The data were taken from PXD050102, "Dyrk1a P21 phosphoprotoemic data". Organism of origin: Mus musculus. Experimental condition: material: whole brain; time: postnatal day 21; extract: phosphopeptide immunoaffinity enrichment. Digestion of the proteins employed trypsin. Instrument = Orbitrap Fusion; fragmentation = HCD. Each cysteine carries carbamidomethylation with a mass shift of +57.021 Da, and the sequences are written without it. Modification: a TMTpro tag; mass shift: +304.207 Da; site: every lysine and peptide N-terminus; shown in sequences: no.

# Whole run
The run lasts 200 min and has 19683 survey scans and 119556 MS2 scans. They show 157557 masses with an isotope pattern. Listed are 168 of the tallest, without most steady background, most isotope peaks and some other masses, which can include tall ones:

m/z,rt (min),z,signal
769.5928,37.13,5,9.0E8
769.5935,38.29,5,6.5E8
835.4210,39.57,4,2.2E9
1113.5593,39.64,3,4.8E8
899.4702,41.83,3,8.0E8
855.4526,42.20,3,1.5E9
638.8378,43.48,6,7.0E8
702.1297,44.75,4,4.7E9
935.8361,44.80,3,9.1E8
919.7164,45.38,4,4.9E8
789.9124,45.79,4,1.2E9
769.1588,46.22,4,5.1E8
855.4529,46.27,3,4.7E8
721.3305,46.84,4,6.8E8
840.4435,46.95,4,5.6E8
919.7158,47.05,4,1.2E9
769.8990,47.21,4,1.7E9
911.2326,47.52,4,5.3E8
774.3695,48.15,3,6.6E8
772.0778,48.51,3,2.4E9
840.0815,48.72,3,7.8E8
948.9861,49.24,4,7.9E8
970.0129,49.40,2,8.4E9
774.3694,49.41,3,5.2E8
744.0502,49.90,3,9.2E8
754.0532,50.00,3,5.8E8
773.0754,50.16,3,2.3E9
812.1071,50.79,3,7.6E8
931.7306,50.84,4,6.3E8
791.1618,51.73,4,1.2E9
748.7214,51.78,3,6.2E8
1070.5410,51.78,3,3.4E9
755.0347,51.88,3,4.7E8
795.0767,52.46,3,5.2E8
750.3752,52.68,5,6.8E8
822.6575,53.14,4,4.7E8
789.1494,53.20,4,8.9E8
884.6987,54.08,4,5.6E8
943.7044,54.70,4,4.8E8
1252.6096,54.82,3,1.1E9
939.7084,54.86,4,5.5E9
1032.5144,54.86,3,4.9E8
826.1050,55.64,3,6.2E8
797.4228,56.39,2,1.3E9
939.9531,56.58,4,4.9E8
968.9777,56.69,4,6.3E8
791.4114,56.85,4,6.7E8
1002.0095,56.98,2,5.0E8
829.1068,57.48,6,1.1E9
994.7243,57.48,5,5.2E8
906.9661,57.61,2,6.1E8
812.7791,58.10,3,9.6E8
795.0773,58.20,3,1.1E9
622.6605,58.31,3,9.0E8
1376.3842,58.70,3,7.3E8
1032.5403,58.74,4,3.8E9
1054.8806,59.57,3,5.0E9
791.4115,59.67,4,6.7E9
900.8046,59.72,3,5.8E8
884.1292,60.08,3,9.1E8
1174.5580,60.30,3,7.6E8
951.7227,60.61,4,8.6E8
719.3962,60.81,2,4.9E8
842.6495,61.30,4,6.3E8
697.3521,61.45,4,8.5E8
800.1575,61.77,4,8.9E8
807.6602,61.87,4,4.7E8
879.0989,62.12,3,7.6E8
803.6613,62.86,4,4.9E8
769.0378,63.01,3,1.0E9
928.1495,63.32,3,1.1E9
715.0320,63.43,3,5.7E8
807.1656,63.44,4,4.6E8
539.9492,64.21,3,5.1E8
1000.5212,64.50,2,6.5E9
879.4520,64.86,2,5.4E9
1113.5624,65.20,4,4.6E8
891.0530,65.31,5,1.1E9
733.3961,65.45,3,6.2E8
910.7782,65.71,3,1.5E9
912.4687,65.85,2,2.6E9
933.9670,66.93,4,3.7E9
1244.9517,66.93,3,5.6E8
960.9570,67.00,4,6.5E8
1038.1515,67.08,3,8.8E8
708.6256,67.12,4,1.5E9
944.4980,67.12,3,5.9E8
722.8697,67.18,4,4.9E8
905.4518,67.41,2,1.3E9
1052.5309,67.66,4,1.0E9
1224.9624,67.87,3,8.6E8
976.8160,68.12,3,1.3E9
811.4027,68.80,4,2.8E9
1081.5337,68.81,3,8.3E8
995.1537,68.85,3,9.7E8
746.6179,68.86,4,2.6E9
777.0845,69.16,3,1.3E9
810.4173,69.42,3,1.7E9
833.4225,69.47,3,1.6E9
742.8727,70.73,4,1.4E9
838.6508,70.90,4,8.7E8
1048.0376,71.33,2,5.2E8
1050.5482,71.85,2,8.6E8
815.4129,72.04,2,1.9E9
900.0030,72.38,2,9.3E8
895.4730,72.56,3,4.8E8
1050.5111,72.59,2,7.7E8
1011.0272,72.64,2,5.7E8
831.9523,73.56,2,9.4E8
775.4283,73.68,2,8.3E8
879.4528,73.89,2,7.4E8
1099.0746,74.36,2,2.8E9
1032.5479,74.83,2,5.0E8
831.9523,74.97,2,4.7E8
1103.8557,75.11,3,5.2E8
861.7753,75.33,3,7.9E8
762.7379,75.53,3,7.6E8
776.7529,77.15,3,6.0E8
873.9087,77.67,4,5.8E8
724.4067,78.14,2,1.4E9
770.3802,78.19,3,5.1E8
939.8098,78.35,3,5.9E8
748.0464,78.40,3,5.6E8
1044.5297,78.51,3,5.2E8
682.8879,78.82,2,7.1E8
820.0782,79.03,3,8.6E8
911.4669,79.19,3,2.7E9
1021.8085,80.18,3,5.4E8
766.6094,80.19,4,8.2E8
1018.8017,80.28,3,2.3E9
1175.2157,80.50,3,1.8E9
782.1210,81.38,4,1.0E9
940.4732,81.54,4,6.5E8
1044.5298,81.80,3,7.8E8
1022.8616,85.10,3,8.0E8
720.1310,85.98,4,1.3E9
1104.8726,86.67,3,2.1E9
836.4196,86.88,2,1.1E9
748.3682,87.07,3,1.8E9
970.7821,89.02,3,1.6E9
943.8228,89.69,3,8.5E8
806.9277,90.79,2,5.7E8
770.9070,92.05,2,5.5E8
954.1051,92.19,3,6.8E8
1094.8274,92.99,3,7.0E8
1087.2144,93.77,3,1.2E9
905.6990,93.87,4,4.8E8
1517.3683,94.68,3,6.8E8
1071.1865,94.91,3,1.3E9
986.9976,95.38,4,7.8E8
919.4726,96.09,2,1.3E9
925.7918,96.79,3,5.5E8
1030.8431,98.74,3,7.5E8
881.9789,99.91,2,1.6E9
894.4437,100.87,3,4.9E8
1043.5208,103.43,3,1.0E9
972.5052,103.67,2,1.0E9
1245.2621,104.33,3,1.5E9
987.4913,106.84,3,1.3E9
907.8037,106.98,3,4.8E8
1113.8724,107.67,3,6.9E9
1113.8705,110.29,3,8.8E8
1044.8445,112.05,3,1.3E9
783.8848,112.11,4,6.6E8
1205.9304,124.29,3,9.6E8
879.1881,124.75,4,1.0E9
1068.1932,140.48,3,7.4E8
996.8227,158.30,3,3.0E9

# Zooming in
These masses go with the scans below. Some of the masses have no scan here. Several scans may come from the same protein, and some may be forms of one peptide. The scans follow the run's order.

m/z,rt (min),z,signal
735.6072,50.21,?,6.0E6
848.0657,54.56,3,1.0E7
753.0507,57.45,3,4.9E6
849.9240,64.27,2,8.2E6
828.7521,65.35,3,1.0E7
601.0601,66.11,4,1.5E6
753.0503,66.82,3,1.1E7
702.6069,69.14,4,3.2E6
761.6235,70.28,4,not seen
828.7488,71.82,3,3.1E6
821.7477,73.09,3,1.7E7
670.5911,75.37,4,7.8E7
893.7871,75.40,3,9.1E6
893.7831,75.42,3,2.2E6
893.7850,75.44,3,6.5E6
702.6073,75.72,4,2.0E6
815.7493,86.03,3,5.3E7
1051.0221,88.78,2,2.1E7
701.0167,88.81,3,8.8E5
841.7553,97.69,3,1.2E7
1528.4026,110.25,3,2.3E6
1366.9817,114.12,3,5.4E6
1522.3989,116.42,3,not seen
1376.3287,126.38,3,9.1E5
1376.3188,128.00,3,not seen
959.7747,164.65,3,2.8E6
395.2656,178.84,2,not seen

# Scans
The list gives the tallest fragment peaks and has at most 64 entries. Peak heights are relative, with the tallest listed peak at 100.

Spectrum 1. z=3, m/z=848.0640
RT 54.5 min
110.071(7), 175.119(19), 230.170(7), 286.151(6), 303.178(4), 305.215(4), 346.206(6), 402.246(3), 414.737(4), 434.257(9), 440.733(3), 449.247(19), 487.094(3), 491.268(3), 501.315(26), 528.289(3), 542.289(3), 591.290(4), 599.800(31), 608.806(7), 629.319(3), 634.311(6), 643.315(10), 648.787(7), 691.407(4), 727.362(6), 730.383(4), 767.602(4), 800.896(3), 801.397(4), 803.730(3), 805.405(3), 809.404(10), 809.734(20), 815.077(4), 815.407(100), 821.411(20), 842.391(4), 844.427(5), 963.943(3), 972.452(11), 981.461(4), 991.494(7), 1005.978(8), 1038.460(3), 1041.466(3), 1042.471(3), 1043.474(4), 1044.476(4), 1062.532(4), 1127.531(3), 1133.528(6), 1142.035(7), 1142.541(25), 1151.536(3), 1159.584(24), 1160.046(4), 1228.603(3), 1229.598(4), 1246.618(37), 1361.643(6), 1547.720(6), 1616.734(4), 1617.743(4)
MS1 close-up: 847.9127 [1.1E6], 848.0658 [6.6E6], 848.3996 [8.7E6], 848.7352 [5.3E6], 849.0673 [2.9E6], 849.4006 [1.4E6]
Best match: ETRHS[Phospho]WDSPAFNNDVVQR, 99%
From: IQ motif and SEC7 domain-containing protein 2 (Iqsec2, Q5DU25)
Peak assignments:
175.119 → y1
303.178 → y2
402.246 → y3
501.315 → y4
730.383 → y6
844.427 → y7
991.494 → y8
1062.532 → y9
1159.584 → y10
1246.618 → y11
1361.643 → y12
1547.720 → y13
434.257 → b1
691.407 → b3
346.206 → b3++
414.737 → b4++
648.787 → b7++
286.151 → y2-NH3
1228.603 → y11-H2O
1229.598 → y11-NH3
1616.734 → y14-H3PO4
1005.978 → y17-H3PO4++
449.247 → b5-H3PO4++
542.289 → b6-H3PO4++
599.800 → b7-H3PO4++
643.315 → b8-H3PO4++
727.362 → b10-H3PO4++
800.896 → b11-H3PO4++
972.452 → b14-H3PO4++
815.407 → parent-H3PO4+++
842.391 → parent-NH3+++
110.071 → imm H
305.215 → cleaved tag
801.397 → b11-H3PO4++ isotope
1617.743 → y14-H3PO4 isotope

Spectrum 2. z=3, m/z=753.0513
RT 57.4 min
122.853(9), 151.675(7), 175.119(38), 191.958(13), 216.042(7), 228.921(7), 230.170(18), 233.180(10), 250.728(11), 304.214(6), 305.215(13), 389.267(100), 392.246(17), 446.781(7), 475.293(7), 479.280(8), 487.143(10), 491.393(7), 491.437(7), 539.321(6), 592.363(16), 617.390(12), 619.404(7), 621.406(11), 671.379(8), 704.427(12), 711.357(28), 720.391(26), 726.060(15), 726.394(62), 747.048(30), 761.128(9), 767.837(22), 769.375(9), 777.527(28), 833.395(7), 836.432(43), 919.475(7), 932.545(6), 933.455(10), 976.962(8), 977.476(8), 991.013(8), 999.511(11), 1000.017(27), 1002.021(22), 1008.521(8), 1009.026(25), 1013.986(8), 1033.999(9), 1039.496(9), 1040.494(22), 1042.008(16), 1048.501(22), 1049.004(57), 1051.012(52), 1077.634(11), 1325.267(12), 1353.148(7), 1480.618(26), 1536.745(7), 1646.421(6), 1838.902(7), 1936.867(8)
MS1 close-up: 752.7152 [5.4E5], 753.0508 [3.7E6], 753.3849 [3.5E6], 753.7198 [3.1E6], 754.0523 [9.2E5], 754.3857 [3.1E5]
Best match: SSLEDTY[Phospho]GAGDGLKR, 98%
From: IQ motif and SEC7 domain-containing protein 2 (Iqsec2, Q5DU25)
Peak assignments:
175.119 → y1
304.214 → y2++
777.527 → y4
389.267 → y4++
446.781 → y5++
475.293 → y6++
1077.634 → y8
539.321 → y8++
711.357 → y10++
1536.745 → y11
833.395 → y12++
933.455 → y14++
392.246 → b1
479.280 → b2
592.363 → b3
836.432 → b5
1480.618 → b11
1042.008 → b14++
932.545 → y6-NH3
919.475 → b6-H2O
720.391 → parent-H3PO4+++
747.048 → parent-H2O+++
216.042 → imm Y(ph)
305.215 → cleaved tag

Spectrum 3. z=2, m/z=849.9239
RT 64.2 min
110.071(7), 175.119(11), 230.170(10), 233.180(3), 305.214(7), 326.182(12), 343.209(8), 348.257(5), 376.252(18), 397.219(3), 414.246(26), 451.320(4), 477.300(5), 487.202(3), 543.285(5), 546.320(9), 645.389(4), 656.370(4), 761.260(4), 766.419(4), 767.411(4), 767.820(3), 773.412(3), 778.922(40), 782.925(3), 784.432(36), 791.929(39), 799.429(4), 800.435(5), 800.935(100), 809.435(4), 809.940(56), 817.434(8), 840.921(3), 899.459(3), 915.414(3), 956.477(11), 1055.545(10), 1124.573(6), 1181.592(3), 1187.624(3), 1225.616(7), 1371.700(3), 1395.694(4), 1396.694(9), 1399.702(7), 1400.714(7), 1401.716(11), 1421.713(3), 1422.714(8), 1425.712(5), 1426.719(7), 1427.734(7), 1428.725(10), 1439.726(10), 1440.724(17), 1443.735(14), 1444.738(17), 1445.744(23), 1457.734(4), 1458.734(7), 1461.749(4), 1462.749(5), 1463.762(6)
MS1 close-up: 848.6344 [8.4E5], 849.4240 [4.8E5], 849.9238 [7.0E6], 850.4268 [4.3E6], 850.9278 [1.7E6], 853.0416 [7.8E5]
Best match: ATS[Phospho]VGDQLEAPAR, 99%
From: Phosphatidylinositol 3,4,5-trisphosphate 3-phosphatase and dual-specificity protein phosphatase PTEN (Pten, Q3UUN5)
Peak assignments:
175.119 → y1
343.209 → y3
414.246 → y4
543.285 → y5
656.370 → y6
784.432 → y7
899.459 → y8
956.477 → y9
1055.545 → y10
376.252 → b1
477.300 → b2
915.414 → b6
326.182 → y3-NH3
397.219 → y4-NH3
766.419 → y7-H2O
767.411 → y7-NH3
1124.573 → y11-H3PO4
1225.616 → y12-H3PO4
546.320 → b3-H3PO4
645.389 → b4-H3PO4
817.434 → b6-H3PO4
1187.624 → b9-H3PO4
348.257 → a1
800.935 → parent-H3PO4++
840.921 → parent-H2O++
305.214 → cleaved tag

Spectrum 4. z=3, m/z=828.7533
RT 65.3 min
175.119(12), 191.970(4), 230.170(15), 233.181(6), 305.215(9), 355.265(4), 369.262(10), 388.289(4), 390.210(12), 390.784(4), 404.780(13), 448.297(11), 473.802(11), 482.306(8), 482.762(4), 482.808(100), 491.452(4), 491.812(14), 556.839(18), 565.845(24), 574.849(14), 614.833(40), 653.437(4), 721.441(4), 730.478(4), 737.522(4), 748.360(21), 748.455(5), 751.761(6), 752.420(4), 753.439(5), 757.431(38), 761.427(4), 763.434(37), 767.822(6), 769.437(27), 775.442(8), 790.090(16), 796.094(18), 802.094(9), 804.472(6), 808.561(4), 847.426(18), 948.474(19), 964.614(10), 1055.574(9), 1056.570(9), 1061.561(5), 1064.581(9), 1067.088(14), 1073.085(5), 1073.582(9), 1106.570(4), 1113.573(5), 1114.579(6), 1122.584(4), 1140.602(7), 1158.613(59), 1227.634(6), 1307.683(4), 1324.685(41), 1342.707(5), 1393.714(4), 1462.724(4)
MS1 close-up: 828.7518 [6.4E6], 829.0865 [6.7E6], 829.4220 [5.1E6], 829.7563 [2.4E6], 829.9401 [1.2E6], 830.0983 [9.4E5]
Best match: KASS[Phospho]PS[Phospho]PLTVGTAESQR, 98%
From: mRNA-decapping enzyme 1A (Dcp1a, Q91YD3)
Peak assignments:
175.119 → y1
390.210 → y3
748.360 → y7
847.426 → y8
948.474 → y9
1061.561 → y10
1158.613 → y11
737.522 → b1
369.262 → b1++
808.561 → b2
404.780 → b2++
448.297 → b3++
1140.602 → y11-H2O
1227.634 → y12-H3PO4
1324.685 → y13-H3PO4
964.614 → b4-H3PO4
482.808 → b4-H3PO4++
614.833 → b6-H3PO4++
1106.570 → b16-H3PO4++
796.094 → parent-H3PO4+++
305.215 → cleaved tag

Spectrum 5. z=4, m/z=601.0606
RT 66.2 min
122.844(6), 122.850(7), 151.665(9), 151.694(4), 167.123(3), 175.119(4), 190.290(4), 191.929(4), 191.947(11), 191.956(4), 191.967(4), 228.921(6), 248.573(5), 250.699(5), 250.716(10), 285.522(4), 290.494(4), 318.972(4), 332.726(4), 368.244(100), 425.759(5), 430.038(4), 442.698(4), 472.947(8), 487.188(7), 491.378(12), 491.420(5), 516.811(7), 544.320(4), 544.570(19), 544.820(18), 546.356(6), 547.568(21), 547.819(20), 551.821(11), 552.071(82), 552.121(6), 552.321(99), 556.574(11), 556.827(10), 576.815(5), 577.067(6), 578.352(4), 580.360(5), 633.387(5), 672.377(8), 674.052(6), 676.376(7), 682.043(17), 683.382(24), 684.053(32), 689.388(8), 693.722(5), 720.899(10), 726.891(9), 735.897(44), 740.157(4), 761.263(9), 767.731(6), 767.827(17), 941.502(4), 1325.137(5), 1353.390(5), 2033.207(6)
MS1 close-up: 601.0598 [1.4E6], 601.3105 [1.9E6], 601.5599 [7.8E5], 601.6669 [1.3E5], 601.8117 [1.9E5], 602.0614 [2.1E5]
Best match: GALSS[Phospho]SLRDLS[Phospho]DAGKR, 20% or GALSSS[Phospho]LRDLS[Phospho]DAGKR, 10%
From: IQ motif and SEC7 domain-containing protein 2 (Iqsec2, Q5DU25), if the peptide is right
Peak assignments under the best match:
175.119 → y1
332.726 → y3++
368.244 → y4++
425.759 → y5++
546.356 → b3
633.387 → b4
516.811 → y7-H3PO4++

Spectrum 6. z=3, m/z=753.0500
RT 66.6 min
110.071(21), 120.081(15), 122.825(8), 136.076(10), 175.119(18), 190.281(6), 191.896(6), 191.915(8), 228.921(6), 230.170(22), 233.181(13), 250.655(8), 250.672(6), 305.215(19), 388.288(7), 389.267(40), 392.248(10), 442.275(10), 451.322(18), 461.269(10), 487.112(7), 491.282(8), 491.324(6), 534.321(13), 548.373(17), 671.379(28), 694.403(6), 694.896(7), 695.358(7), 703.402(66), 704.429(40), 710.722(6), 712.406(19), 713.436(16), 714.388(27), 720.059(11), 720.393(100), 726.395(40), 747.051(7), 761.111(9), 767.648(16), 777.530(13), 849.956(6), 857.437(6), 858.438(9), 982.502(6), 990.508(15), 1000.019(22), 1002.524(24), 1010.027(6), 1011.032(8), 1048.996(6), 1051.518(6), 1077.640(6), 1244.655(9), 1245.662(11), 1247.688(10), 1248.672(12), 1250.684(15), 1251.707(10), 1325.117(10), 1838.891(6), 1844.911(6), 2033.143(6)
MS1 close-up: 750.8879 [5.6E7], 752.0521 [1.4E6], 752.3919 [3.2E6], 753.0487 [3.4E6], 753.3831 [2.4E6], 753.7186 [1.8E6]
The same precursor as scan 2, but 9 min later. A modification may sit on another residue here, which would move the fragments between the two sites. Shared peaks include scan 2's b1, y1, y4, y4++ and y8.
Best match: SS[Phospho]LEDTYGAGDGLKR, 98%
From: IQ motif and SEC7 domain-containing protein 2 (Iqsec2, Q5DU25)
Peak assignments:
175.119 → y1
777.530 → y4
389.267 → y4++
1077.640 → y8
671.379 → y10++
849.956 → y13++
392.248 → b1
461.269 → b2-H3PO4
703.402 → b4-H3PO4
720.393 → parent-H3PO4+++
747.051 → parent-H2O+++
136.076 → imm Y
305.215 → cleaved tag

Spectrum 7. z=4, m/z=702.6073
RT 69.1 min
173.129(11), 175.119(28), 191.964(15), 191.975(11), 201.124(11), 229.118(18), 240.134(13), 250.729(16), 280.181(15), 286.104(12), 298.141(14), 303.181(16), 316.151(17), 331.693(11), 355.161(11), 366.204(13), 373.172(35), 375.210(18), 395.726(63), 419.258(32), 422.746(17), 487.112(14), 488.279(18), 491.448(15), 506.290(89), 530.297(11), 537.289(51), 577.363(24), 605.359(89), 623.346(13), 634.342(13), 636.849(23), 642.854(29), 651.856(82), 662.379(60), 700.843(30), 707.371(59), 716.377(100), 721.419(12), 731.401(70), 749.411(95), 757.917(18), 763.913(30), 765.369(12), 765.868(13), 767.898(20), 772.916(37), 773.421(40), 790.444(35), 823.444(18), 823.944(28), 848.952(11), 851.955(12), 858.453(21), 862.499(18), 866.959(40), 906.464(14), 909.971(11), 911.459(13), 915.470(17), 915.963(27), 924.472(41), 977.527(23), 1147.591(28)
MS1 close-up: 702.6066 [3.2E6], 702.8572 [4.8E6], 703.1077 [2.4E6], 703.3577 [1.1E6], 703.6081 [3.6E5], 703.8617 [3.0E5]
Best match: NSVGSLDSTIEGSVISS[Phospho]PRPHQR, 95%
From: IQ motif and SEC7 domain-containing protein 2 (Iqsec2, Q5DU25)
Peak assignments:
175.119 → y1
303.181 → y2
537.289 → y4
790.444 → y6
395.726 → y6++
700.843 → y12++
765.369 → y13++
419.258 → b1
506.290 → b2
605.359 → b3
662.379 → b4
749.411 → b5
862.499 → b6
977.527 → b7
773.421 → y6-NH3
530.297 → y9-H3PO4++
623.346 → y11-H3PO4++
651.856 → y12-H3PO4++
716.377 → y13-H3PO4++
772.916 → y14-H3PO4++
823.444 → y15-H3PO4++
866.959 → y16-H3PO4++
924.472 → y17-H3PO4++
488.279 → b2-H2O
731.401 → b5-H2O
1147.591 → b9-H2O
577.363 → a3
721.419 → a5
173.129 → internal SL-CO
201.124 → internal SL
229.118 → internal LD
298.141 → internal SLD-H2O
316.151 → internal SLD
373.172 → internal GSLD
765.868 → y13++ isotope
823.944 → y15-H3PO4++ isotope

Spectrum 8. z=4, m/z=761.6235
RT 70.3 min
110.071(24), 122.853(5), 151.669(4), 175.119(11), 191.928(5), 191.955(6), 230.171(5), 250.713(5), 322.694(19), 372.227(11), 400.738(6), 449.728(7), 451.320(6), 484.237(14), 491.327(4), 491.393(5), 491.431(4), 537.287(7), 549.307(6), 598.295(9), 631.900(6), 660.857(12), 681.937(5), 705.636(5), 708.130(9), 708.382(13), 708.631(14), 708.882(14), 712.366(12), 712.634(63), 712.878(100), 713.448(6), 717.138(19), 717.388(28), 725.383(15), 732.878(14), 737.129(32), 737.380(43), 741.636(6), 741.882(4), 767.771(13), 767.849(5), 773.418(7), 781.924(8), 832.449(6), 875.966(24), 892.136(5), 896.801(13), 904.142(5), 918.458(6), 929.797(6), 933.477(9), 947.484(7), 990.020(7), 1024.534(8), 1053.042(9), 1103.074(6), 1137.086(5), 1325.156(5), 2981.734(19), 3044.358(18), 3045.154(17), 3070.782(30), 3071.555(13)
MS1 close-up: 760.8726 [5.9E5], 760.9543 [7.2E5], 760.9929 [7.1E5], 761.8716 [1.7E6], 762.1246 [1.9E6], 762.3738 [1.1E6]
Best match: RNS[Phospho]VGS[Phospho]LDSTIEGSVISSPRPHQR, 99%
From: IQ motif and SEC7 domain-containing protein 2 (Iqsec2, Q5DU25)
Peak assignments:
175.119 → y1
537.287 → y4
660.857 → y12++
725.383 → y13++
781.924 → y14++
832.449 → y15++
875.966 → y16++
933.477 → y17++
990.020 → y18++
449.728 → b5++
773.418 → y6-NH3
947.484 → y8-NH3
1024.534 → y19-H3PO4++
1053.042 → y20-H3PO4++
322.694 → b3-H3PO4++
372.227 → b4-H3PO4++
400.738 → b5-H3PO4++
484.237 → b6-H3PO4++
598.295 → b8-H3PO4++
737.129 → parent-H3PO4++++
110.071 → imm H
737.380 → parent-H3PO4++++ isotope

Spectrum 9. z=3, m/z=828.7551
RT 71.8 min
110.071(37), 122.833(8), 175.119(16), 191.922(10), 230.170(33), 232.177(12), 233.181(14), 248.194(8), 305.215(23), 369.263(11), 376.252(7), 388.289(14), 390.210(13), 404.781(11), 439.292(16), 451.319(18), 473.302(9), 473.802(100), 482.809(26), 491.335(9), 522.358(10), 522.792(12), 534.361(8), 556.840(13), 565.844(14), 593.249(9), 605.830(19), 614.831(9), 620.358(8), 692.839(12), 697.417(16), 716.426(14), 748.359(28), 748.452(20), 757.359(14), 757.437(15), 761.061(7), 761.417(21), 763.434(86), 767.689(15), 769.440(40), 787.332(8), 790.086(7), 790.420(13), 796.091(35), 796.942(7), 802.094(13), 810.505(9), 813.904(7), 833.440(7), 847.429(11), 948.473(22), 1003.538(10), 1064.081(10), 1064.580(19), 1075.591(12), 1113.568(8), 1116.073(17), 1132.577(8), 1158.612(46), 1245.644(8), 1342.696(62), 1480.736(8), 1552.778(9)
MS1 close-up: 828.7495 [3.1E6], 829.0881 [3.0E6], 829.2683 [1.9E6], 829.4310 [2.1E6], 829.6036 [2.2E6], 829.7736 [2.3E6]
Same precursor as scan 4, but 7 min later. A modification may sit on another residue here, which would move the fragments between the two sites. The peaks in common include scan 4's b1++, b2++, y1, y3, y7, y8, y9 and y11.
Best match: KAS[Phospho]S[Phospho]PSPLTVGTAESQR, 98%
From: mRNA-decapping enzyme 1A (Dcp1a, Q91YD3)
Peak assignments:
175.119 → y1
390.210 → y3
748.359 → y7
847.429 → y8
948.473 → y9
1158.612 → y11
1245.644 → y12
1342.696 → y13
369.263 → b1++
404.781 → b2++
439.292 → b3-H3PO4++
522.792 → b4-H3PO4++
614.831 → b6-H3PO4++
796.091 → parent-H3PO4+++
305.215 → cleaved tag

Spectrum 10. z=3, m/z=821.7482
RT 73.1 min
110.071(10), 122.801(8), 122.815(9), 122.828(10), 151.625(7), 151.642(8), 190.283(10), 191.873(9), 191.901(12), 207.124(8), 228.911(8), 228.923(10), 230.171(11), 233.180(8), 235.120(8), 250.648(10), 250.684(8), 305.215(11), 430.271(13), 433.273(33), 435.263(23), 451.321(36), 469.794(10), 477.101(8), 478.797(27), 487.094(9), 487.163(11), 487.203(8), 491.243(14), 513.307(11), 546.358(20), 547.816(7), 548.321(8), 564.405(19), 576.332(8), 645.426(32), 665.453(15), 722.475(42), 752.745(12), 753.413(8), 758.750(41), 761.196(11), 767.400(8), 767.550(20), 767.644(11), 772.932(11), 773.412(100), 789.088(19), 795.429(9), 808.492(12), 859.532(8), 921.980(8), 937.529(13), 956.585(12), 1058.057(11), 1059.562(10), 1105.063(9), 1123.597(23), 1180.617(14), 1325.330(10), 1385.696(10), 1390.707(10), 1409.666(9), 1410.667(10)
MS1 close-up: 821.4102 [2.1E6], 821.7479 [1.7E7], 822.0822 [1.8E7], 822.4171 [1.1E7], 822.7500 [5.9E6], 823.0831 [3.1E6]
Best match: QLVYEADGCS[Phospho]PHGTLK, 99%
From: IQ motif and SEC7 domain-containing protein 2 (Iqsec2, Q5DU25)
Peak assignments:
451.321 → y1
564.405 → y2
665.453 → y3
722.475 → y4
859.532 → y5
430.271 → y5++
956.585 → y6
478.797 → y6++
433.273 → b1
546.358 → b2
645.426 → b3
808.492 → b4
937.529 → b5
1123.597 → b7
1180.617 → b8
469.794 → y6-H2O++
513.307 → y7-H3PO4++
1409.666 → b10-H3PO4
789.088 → parent-H3PO4+++
207.124 → internal PH-CO
235.120 → internal PH
110.071 → imm H
305.215 → cleaved tag
1410.667 → b10-H3PO4 isotope

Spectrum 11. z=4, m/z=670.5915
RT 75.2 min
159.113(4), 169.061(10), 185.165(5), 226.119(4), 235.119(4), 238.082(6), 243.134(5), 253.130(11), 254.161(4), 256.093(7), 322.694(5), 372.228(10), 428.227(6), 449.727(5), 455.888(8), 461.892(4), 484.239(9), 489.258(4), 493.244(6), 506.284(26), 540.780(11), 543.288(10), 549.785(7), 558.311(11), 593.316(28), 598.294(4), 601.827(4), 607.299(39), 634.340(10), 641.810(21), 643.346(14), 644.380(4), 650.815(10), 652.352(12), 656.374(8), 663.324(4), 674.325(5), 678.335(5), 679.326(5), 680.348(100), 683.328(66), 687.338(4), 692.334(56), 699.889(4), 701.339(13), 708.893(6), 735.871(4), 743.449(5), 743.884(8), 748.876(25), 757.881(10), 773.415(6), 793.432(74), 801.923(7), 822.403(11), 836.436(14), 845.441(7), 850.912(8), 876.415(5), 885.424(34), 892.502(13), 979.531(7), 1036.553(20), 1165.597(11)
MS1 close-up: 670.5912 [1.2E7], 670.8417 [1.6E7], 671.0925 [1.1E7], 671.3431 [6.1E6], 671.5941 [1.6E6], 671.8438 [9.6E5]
Best match: RNS[Phospho]VGSLDSTIEGSVISSPRPH, 99%
From: IQ motif and SEC7 domain-containing protein 2 (Iqsec2, Q5DU25)
Peak assignments:
253.130 → y2
506.284 → y4
593.316 → y5
680.348 → y6
793.432 → y7
892.502 → y8
979.531 → y9
1036.553 → y10
1165.597 → y11
449.727 → b5++
493.244 → b6++
549.785 → b7++
607.299 → b8++
650.815 → b9++
701.339 → b10++
757.881 → b11++
822.403 → b12++
850.912 → b13++
235.119 → y2-H2O
489.258 → y4-NH3
663.324 → y6-NH3
644.380 → b3-H3PO4
322.694 → b3-H3PO4++
743.449 → b4-H3PO4
372.228 → b4-H3PO4++
484.239 → b6-H2O++
540.780 → b7-H2O++
558.311 → b8-H3PO4++
598.294 → b8-H2O++
601.827 → b9-H3PO4++
641.810 → b9-H2O++
652.352 → b10-H3PO4++
692.334 → b10-H2O++
708.893 → b11-H3PO4++
748.876 → b11-H2O++
773.415 → b12-H3PO4++
801.923 → b13-H3PO4++
845.441 → b14-H3PO4++
885.424 → b14-H2O++
243.134 → internal IE
254.161 → internal PR
428.227 → internal SSPR

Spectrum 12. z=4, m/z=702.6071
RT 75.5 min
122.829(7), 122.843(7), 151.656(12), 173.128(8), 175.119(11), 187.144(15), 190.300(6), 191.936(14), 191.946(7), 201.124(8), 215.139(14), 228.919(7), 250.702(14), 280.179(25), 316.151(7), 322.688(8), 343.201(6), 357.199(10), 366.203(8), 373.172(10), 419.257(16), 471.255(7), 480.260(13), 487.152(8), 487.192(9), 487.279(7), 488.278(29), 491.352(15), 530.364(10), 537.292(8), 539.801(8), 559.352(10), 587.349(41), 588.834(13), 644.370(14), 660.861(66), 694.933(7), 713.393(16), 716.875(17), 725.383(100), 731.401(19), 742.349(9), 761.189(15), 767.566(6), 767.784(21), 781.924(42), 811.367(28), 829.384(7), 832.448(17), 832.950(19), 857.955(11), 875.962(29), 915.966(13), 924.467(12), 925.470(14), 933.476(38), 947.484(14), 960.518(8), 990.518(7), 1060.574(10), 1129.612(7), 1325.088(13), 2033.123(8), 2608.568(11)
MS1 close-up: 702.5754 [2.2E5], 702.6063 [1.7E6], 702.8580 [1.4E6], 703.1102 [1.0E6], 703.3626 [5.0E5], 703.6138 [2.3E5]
Same precursor as scan 7, but 6 min later. A modification may sit on another residue here, which would move the fragments between the two sites. The peaks in common include that scan's b1, y1 and y4.
Best match: NS[Phospho]VGSLDSTIEGSVISSPRPHQR, 99%
From: IQ motif and SEC7 domain-containing protein 2 (Iqsec2, Q5DU25)
Peak assignments:
175.119 → y1
537.292 → y4
588.834 → y10++
660.861 → y12++
725.383 → y13++
781.924 → y14++
832.448 → y15++
875.962 → y16++
933.476 → y17++
419.257 → b1
742.349 → b4
829.384 → b5
947.484 → y8-NH3
1060.574 → y9-NH3
716.875 → y13-NH3++
488.278 → b2-H3PO4
587.349 → b3-H3PO4
644.370 → b4-H3PO4
731.401 → b5-H3PO4
811.367 → b5-H2O
173.128 → internal SL-CO
187.144 → internal TI-CO
201.124 → internal SL
215.139 → internal TI
316.151 → internal SLD
373.172 → internal GSLD
832.950 → y15++ isotope

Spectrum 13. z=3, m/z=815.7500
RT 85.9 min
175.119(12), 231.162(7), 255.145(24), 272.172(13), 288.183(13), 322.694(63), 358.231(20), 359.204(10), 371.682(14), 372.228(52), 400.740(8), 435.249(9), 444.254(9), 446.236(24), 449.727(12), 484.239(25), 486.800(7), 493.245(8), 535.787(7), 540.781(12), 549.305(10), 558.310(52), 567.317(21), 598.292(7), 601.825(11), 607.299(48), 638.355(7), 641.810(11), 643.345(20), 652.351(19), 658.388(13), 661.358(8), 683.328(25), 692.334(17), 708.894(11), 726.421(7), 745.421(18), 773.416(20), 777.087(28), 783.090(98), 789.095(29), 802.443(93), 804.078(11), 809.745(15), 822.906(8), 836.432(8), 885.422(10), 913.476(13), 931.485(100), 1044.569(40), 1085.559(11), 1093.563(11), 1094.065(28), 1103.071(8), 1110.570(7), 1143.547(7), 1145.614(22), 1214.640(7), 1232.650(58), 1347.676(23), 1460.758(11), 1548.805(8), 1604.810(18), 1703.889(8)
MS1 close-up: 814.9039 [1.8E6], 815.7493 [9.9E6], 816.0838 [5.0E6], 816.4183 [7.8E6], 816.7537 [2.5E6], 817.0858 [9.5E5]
Against scan 11, this peptide measures about 234.11 Da lighter. Shared peaks include scan 11's b5++, b6++ and b8++. Shifted by that mass: scan 11's y4 to 272.172 (y2 here), y5 to 359.204 (y3 here), y6 to 446.236 (y4 here), y8 to 658.388 (y6 here), y9 to 745.421 (y7 here).
Best match: RNS[Phospho]VGSLDSTIEGSVISSPR, 99%
From: IQ motif and SEC7 domain-containing protein 2 (Iqsec2, Q5DU25)
Peak assignments:
175.119 → y1
272.172 → y2
359.204 → y3
446.236 → y4
658.388 → y6
745.421 → y7
802.443 → y8
931.485 → y9
1044.569 → y10
1145.614 → y11
1232.650 → y12
1347.676 → y13
1460.758 → y14
1604.810 → y16
1703.889 → y17
231.162 → b1++
288.183 → b2++
371.682 → b3++
449.727 → b5++
493.245 → b6++
607.299 → b8++
255.145 → y2-NH3
913.476 → y9-H2O
1214.640 → y12-H2O
322.694 → b3-H3PO4++
372.228 → b4-H3PO4++
400.740 → b5-H3PO4++
444.254 → b6-H3PO4++
484.239 → b6-H2O++
540.781 → b7-H2O++
558.310 → b8-H3PO4++
598.292 → b8-H2O++
601.825 → b9-H3PO4++
641.810 → b9-H2O++
652.351 → b10-H3PO4++
692.334 → b10-H2O++
708.894 → b11-H3PO4++
773.416 → b12-H3PO4++
885.422 → b14-H2O++
783.090 → parent-H3PO4+++
809.745 → parent-H2O+++

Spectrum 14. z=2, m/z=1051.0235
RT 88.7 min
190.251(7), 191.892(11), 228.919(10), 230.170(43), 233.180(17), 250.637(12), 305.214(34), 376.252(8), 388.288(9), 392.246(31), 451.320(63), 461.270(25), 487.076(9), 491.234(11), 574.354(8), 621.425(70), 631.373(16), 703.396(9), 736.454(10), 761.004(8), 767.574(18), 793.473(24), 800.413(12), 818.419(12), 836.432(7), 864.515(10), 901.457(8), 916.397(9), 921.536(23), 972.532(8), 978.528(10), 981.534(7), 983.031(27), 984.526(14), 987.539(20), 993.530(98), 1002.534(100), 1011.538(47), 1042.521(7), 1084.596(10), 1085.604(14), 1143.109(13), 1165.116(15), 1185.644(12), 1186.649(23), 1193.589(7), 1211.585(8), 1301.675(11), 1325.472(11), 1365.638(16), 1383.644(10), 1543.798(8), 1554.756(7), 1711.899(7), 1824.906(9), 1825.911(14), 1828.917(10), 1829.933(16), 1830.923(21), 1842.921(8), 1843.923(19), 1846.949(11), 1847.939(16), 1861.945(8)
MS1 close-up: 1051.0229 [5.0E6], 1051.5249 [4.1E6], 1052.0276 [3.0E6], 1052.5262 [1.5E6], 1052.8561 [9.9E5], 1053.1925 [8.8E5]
Relative to scan 6, the neutral mass is about 156.10 Da lighter. The peaks in common include scan 6's b1. Shifted by that mass: that scan's y4 to 621.425 (y3 here), y8 to 921.536 (y7 here).
Best match: SS[Phospho]LEDTYGAGDGLK, 95%
From: IQ motif and SEC7 domain-containing protein 2 (Iqsec2, Q5DU25)
Peak assignments:
451.320 → y1
621.425 → y3
736.454 → y4
793.473 → y5
864.515 → y6
921.536 → y7
461.270 → y7++
1084.596 → y8
1185.644 → y9
392.246 → b1
916.397 → b5
574.354 → b3-H3PO4
703.396 → b4-H3PO4
818.419 → b5-H3PO4
305.214 → cleaved tag

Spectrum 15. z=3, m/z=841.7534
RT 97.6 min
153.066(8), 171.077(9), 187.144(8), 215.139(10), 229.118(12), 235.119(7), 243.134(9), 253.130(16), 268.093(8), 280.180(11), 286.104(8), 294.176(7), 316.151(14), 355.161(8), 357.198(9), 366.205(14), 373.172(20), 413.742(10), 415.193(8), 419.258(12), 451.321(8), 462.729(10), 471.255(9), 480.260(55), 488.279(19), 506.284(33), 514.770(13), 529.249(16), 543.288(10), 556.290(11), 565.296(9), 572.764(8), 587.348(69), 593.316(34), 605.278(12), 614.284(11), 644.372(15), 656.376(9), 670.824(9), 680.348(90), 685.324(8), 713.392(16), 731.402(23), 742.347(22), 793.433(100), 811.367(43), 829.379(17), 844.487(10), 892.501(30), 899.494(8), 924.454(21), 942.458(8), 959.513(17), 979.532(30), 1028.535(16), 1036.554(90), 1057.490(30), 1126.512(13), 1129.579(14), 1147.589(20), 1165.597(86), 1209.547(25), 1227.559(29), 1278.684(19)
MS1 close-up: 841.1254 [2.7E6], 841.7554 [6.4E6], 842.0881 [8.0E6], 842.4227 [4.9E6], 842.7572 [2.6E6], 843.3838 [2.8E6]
Relative to scan 11, the neutral mass is about 156.10 Da lighter. The peaks in common include that scan's y4, y5, y6, y7, y8, y9, y10 and y11.
Best match: NS[Phospho]VGSLDSTIEGSVISSPRPH, 99%
From: IQ motif and SEC7 domain-containing protein 2 (Iqsec2, Q5DU25)
Peak assignments:
253.130 → y2
506.284 → y4
593.316 → y5
680.348 → y6
793.433 → y7
892.501 → y8
979.532 → y9
1036.554 → y10
1165.597 → y11
1278.684 → y12
419.258 → b1
685.324 → b3
742.347 → b4
829.379 → b5
942.458 → b6
1057.490 → b7
235.119 → y2-H2O
488.279 → b2-H3PO4
587.348 → b3-H3PO4
644.372 → b4-H3PO4
731.402 → b5-H3PO4
811.367 → b5-H2O
844.487 → b6-H3PO4
924.454 → b6-H2O
959.513 → b7-H3PO4
1126.512 → b8-H2O
1147.589 → b9-H3PO4
1227.559 → b9-H2O
187.144 → internal TI-CO
215.139 → internal TI
229.118 → internal LD
243.134 → internal IE
316.151 → internal SLD
373.172 → internal GSLD

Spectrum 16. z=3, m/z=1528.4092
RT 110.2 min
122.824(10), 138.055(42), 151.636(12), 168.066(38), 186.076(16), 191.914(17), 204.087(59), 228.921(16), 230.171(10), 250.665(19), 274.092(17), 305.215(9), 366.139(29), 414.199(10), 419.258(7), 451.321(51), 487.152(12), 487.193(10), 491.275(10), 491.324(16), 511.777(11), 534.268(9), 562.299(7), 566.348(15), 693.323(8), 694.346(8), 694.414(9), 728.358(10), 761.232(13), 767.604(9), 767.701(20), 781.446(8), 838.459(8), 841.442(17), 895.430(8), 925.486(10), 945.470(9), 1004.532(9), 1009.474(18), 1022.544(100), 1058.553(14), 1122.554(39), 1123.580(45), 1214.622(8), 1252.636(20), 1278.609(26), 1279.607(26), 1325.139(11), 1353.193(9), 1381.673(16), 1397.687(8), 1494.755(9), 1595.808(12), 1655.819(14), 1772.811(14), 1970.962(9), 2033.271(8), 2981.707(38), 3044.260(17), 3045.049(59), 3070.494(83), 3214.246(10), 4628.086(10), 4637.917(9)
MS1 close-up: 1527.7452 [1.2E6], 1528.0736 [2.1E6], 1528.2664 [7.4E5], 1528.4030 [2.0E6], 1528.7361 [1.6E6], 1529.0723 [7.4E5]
Best match: NQM[Oxidation]GGSNISS[Phospho]PGLQPSTQLSNLGSTETLEETPSGSQDK as its M+2 isotope, 30% or NQM[Oxidation]GGSNISSPGLQPSTQLS[Phospho]NLGSTETLEETPSGSQDK as its M+2 isotope, 10% or NQM[Oxidation]GGSNISSPGLQPS[Phospho]TQLSNLGSTETLEETPSGSQDK as its M+2 isotope, 10% or NQM[Oxidation]GGSNISSPGLQPSTQLSNLGS[Phospho]TETLEETPSGSQDK as its M+2 isotope, 10%
From: mRNA-decapping enzyme 1A (Dcp1a, Q91YD3), if the peptide is right
Peak assignments under the best match:
451.321 → y1
566.348 → y2
694.414 → y3
781.446 → y4
838.459 → y5
925.486 → y6
1022.544 → y7
511.777 → y7++
1123.580 → y8
562.299 → y8++
1252.636 → y9
1381.673 → y10
1494.755 → y11
1595.808 → y12
419.258 → b1
694.346 → b3
895.430 → b6
1009.474 → b7
1122.554 → b8
1004.532 → y7-H2O
945.470 → b7-CH4SO
1058.553 → b8-CH4SO
1278.609 → b10-H3PO4
414.199 → internal QPST
305.215 → cleaved tag
1279.607 → b10-H3PO4 isotope

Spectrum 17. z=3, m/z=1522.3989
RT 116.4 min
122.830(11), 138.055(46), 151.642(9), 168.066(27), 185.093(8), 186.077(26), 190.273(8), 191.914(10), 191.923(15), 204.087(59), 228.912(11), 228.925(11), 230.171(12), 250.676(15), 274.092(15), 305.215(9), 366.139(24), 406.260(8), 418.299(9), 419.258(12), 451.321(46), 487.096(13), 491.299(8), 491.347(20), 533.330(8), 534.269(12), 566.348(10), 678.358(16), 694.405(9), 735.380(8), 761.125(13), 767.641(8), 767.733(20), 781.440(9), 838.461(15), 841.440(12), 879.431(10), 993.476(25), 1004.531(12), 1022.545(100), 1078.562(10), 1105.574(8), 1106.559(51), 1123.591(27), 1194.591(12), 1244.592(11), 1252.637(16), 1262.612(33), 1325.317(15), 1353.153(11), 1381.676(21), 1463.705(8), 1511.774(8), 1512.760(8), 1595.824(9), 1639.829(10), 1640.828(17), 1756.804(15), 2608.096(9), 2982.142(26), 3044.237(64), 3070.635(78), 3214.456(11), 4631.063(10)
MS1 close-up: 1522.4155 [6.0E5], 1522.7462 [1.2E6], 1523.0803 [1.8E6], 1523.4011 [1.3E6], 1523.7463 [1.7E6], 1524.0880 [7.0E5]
Best match: NQMGGSNISS[Phospho]PGLQPSTQLSNLGSTETLEETPSGSQDK, 55% or NQMGGSNIS[Phospho]SPGLQPSTQLSNLGSTETLEETPSGSQDK, 15% or NQMGGSNISSPGLQPSTQLS[Phospho]NLGSTETLEETPSGSQDK, 5% or NQMGGSNISSPGLQPS[Phospho]TQLSNLGSTETLEETPSGSQDK, 5%
From: mRNA-decapping enzyme 1A (Dcp1a, Q91YD3), if the peptide is right
Peak assignments under the best match:
451.321 → y1
566.348 → y2
694.405 → y3
781.440 → y4
838.461 → y5
1022.545 → y7
1123.591 → y8
1252.637 → y9
1381.676 → y10
1595.824 → y12
419.258 → b1
678.358 → b3
735.380 → b4
879.431 → b6
993.476 → b7
1106.559 → b8
1004.531 → y7-H2O
1105.574 → y8-H2O
1262.612 → b10-H3PO4
1078.562 → a8
305.215 → cleaved tag

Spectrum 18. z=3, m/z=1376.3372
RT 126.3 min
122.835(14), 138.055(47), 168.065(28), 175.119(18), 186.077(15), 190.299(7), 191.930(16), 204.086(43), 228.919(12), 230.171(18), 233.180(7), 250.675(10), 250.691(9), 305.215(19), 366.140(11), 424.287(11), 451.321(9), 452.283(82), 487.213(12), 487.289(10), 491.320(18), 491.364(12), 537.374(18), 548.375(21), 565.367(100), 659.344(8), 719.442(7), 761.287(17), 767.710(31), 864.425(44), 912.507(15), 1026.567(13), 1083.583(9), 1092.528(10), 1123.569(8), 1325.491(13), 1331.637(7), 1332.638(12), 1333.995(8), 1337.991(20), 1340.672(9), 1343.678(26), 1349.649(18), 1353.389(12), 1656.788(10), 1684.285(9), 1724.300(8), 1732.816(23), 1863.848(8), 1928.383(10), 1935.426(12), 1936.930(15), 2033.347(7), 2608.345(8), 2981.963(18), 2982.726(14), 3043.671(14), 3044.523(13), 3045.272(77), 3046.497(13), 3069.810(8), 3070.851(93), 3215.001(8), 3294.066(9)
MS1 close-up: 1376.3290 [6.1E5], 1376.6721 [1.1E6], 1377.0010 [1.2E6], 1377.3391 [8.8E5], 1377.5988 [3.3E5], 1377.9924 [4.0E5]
Best match: FIPGPEETSEKVENGS[Phospho]LCDQEIDSICSIER, 90%
From: Phosphatidylinositol 3,4,5-trisphosphate 3-phosphatase and dual-specificity protein phosphatase PTEN (Pten, Q3UUN5)
Peak assignments:
175.119 → y1
864.425 → y7
1092.528 → y9
1349.649 → y11
452.283 → b1
565.367 → b2
719.442 → b4
912.507 → b11++
1026.567 → b13++
1083.583 → b14++
1331.637 → y11-H2O
1684.285 → y27-H3PO4++
1732.816 → y28-H3PO4++
1340.672 → b19-H3PO4++
424.287 → a1
537.374 → a2
305.215 → cleaved tag
1332.638 → y11-H2O isotope

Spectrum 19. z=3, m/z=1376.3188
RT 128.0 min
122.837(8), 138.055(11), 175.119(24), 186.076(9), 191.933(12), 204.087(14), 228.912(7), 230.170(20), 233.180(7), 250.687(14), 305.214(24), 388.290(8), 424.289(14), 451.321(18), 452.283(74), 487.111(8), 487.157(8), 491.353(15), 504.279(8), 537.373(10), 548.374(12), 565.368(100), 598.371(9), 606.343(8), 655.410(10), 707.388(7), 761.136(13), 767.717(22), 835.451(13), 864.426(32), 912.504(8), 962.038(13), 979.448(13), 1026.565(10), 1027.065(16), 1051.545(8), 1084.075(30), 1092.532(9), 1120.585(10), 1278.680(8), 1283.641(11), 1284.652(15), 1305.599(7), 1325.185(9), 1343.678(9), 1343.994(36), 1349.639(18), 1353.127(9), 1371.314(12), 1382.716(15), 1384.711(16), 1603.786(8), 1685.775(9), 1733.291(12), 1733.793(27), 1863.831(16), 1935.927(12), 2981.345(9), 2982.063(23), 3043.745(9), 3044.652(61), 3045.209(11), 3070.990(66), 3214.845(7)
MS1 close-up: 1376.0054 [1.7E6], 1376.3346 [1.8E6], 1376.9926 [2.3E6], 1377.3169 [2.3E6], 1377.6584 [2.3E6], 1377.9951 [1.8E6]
The same precursor as scan 18, but 2 min later. Shared peaks include that scan's b1, b2, b11++, b13++, y1, y7, y9 and y11.
Best match: FIPGPEETSEKVENGS[Phospho]LCDQEIDSICSIER, 90%
From: Phosphatidylinositol 3,4,5-trisphosphate 3-phosphatase and dual-specificity protein phosphatase PTEN (Pten, Q3UUN5)
Peak assignments:
175.119 → y1
504.279 → y4
864.426 → y7
979.448 → y8
1092.532 → y9
1349.639 → y11
1733.291 → y27++
452.283 → b1
565.368 → b2
912.504 → b11++
962.038 → b12++
1026.565 → b13++
1863.831 → y16-H3PO4
424.289 → a1
537.373 → a2
1343.678 → parent-H3PO4+++
305.214 → cleaved tag
1027.065 → b13++ isotope
1733.793 → y27++ isotope

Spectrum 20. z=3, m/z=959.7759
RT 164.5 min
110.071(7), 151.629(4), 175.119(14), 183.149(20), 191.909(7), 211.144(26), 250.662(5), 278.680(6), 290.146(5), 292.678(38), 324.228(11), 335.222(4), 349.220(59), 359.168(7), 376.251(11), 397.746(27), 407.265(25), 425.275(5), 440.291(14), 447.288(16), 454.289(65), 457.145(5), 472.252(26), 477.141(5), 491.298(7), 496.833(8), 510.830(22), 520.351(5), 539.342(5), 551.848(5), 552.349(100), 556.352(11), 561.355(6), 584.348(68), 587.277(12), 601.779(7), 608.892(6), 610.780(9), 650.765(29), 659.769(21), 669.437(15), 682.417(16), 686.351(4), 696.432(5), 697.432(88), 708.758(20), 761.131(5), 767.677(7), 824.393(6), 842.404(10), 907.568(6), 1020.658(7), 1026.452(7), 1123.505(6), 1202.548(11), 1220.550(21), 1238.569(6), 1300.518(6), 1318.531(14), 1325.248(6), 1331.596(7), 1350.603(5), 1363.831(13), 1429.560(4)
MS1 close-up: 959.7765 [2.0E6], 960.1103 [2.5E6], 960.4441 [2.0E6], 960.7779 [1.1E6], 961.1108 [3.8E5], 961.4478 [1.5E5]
Best match: AAHLPLLTIEPPSDS[Phospho]S[Phospho]VDLS[Phospho]DR, 50% or AAHLPLLTIEPPS[Phospho]DSS[Phospho]VDLS[Phospho]DR, 25% or AAHLPLLTIEPPS[Phospho]DS[Phospho]SVDLS[Phospho]DR, 20%
From: IQ motif and SEC7 domain-containing protein 2 (Iqsec2, Q5DU25)
Peak assignments under the best match:
175.119 → y1
290.146 → y2
457.145 → y3
376.251 → b1
447.288 → b2
584.348 → b3
292.678 → b3++
697.432 → b4
349.220 → b4++
397.746 → b5++
907.568 → b6
454.289 → b6++
1020.658 → b7
510.830 → b7++
561.355 → b8++
1363.831 → b10
682.417 → b10++
359.168 → y3-H3PO4
472.252 → y4-H3PO4
587.277 → y5-H3PO4
686.351 → y6-H3PO4
708.758 → y12-H3PO4++
1202.548 → y21-H3PO4++
552.349 → b8-H2O++
608.892 → b9-H2O++
556.352 → a3
669.437 → a4
183.149 → internal LP-CO
211.144 → internal LP
324.228 → internal LPL
425.275 → internal PLLT
110.071 → imm H

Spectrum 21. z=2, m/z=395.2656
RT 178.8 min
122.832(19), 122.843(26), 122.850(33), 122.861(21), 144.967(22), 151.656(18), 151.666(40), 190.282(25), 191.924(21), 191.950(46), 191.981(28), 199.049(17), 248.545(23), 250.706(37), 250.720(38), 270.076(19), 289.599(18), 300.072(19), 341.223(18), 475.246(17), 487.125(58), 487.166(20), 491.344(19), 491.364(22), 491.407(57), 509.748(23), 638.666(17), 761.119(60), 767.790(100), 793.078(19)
Best match: not identified

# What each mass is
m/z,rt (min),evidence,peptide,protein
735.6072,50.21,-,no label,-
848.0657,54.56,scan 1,ETRHS[Phospho]WDSPAFNNDVVQR,Iqsec2
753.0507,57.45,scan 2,SSLEDTY[Phospho]GAGDGLKR,Iqsec2
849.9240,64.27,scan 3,ATS[Phospho]VGDQLEAPAR,Pten
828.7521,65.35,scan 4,KASS[Phospho]PS[Phospho]PLTVGTAESQR,Dcp1a
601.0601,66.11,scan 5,GALSS[Phospho]SLRDLS[Phospho]DAGKR (only a guess),"Iqsec2, if the peptide is right"
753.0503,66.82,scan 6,SS[Phospho]LEDTYGAGDGLKR,Iqsec2
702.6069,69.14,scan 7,NSVGSLDSTIEGSVISS[Phospho]PRPHQR,Iqsec2
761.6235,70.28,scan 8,RNS[Phospho]VGS[Phospho]LDSTIEGSVISSPRPHQR,Iqsec2
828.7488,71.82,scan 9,KAS[Phospho]S[Phospho]PSPLTVGTAESQR,Dcp1a
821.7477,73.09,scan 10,QLVYEADGCS[Phospho]PHGTLK,Iqsec2
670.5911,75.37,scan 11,RNS[Phospho]VGSLDSTIEGSVISSPRPH,Iqsec2
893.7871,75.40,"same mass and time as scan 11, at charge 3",RNS[Phospho]VGSLDSTIEGSVISSPRPH,Iqsec2
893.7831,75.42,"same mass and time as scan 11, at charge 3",RNS[Phospho]VGSLDSTIEGSVISSPRPH,Iqsec2
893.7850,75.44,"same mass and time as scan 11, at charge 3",RNS[Phospho]VGSLDSTIEGSVISSPRPH,Iqsec2
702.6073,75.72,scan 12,NS[Phospho]VGSLDSTIEGSVISSPRPHQR,Iqsec2
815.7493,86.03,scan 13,RNS[Phospho]VGSLDSTIEGSVISSPR,Iqsec2
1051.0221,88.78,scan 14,SS[Phospho]LEDTYGAGDGLK,Iqsec2
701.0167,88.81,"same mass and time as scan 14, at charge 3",SS[Phospho]LEDTYGAGDGLK,Iqsec2
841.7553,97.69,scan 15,NS[Phospho]VGSLDSTIEGSVISSPRPH,Iqsec2
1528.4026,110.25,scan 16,NQM[Oxidation]GGSNISS[Phospho]PGLQPSTQLSNLGSTETLEETPSGSQDK as its M+2 isotope (only a guess),"Dcp1a, if the peptide is right"
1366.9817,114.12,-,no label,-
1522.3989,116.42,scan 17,NQMGGSNISS[Phospho]PGLQPSTQLSNLGSTETLEETPSGSQDK (uncertain),"Dcp1a, if the peptide is right"
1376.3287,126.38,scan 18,FIPGPEETSEKVENGS[Phospho]LCDQEIDSICSIER,Pten
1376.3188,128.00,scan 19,FIPGPEETSEKVENGS[Phospho]LCDQEIDSICSIER,Pten
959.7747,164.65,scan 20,AAHLPLLTIEPPSDS[Phospho]S[Phospho]VDLS[Phospho]DR (site uncertain),Iqsec2
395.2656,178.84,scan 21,no label,-

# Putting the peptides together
- Scans 1, 2, 6, 7, 8, 10, 11, 12, 13, 14, 15 and 20: 10 peptides of IQ motif and SEC7 domain-containing protein 2 (Iqsec2, Q5DU25). These scans cover residues 578-599, 608-623, 727-744, 1113-1127 and 1146-1169 of its 1478 residues. Scan 5 may belong here too.
- Scans 3, 18 and 19: 2 peptides of Phosphatidylinositol 3,4,5-trisphosphate 3-phosphatase and dual-specificity protein phosphatase PTEN (Pten, Q3UUN5). These scans cover residues 44-56 and 283-312 of its 407 residues.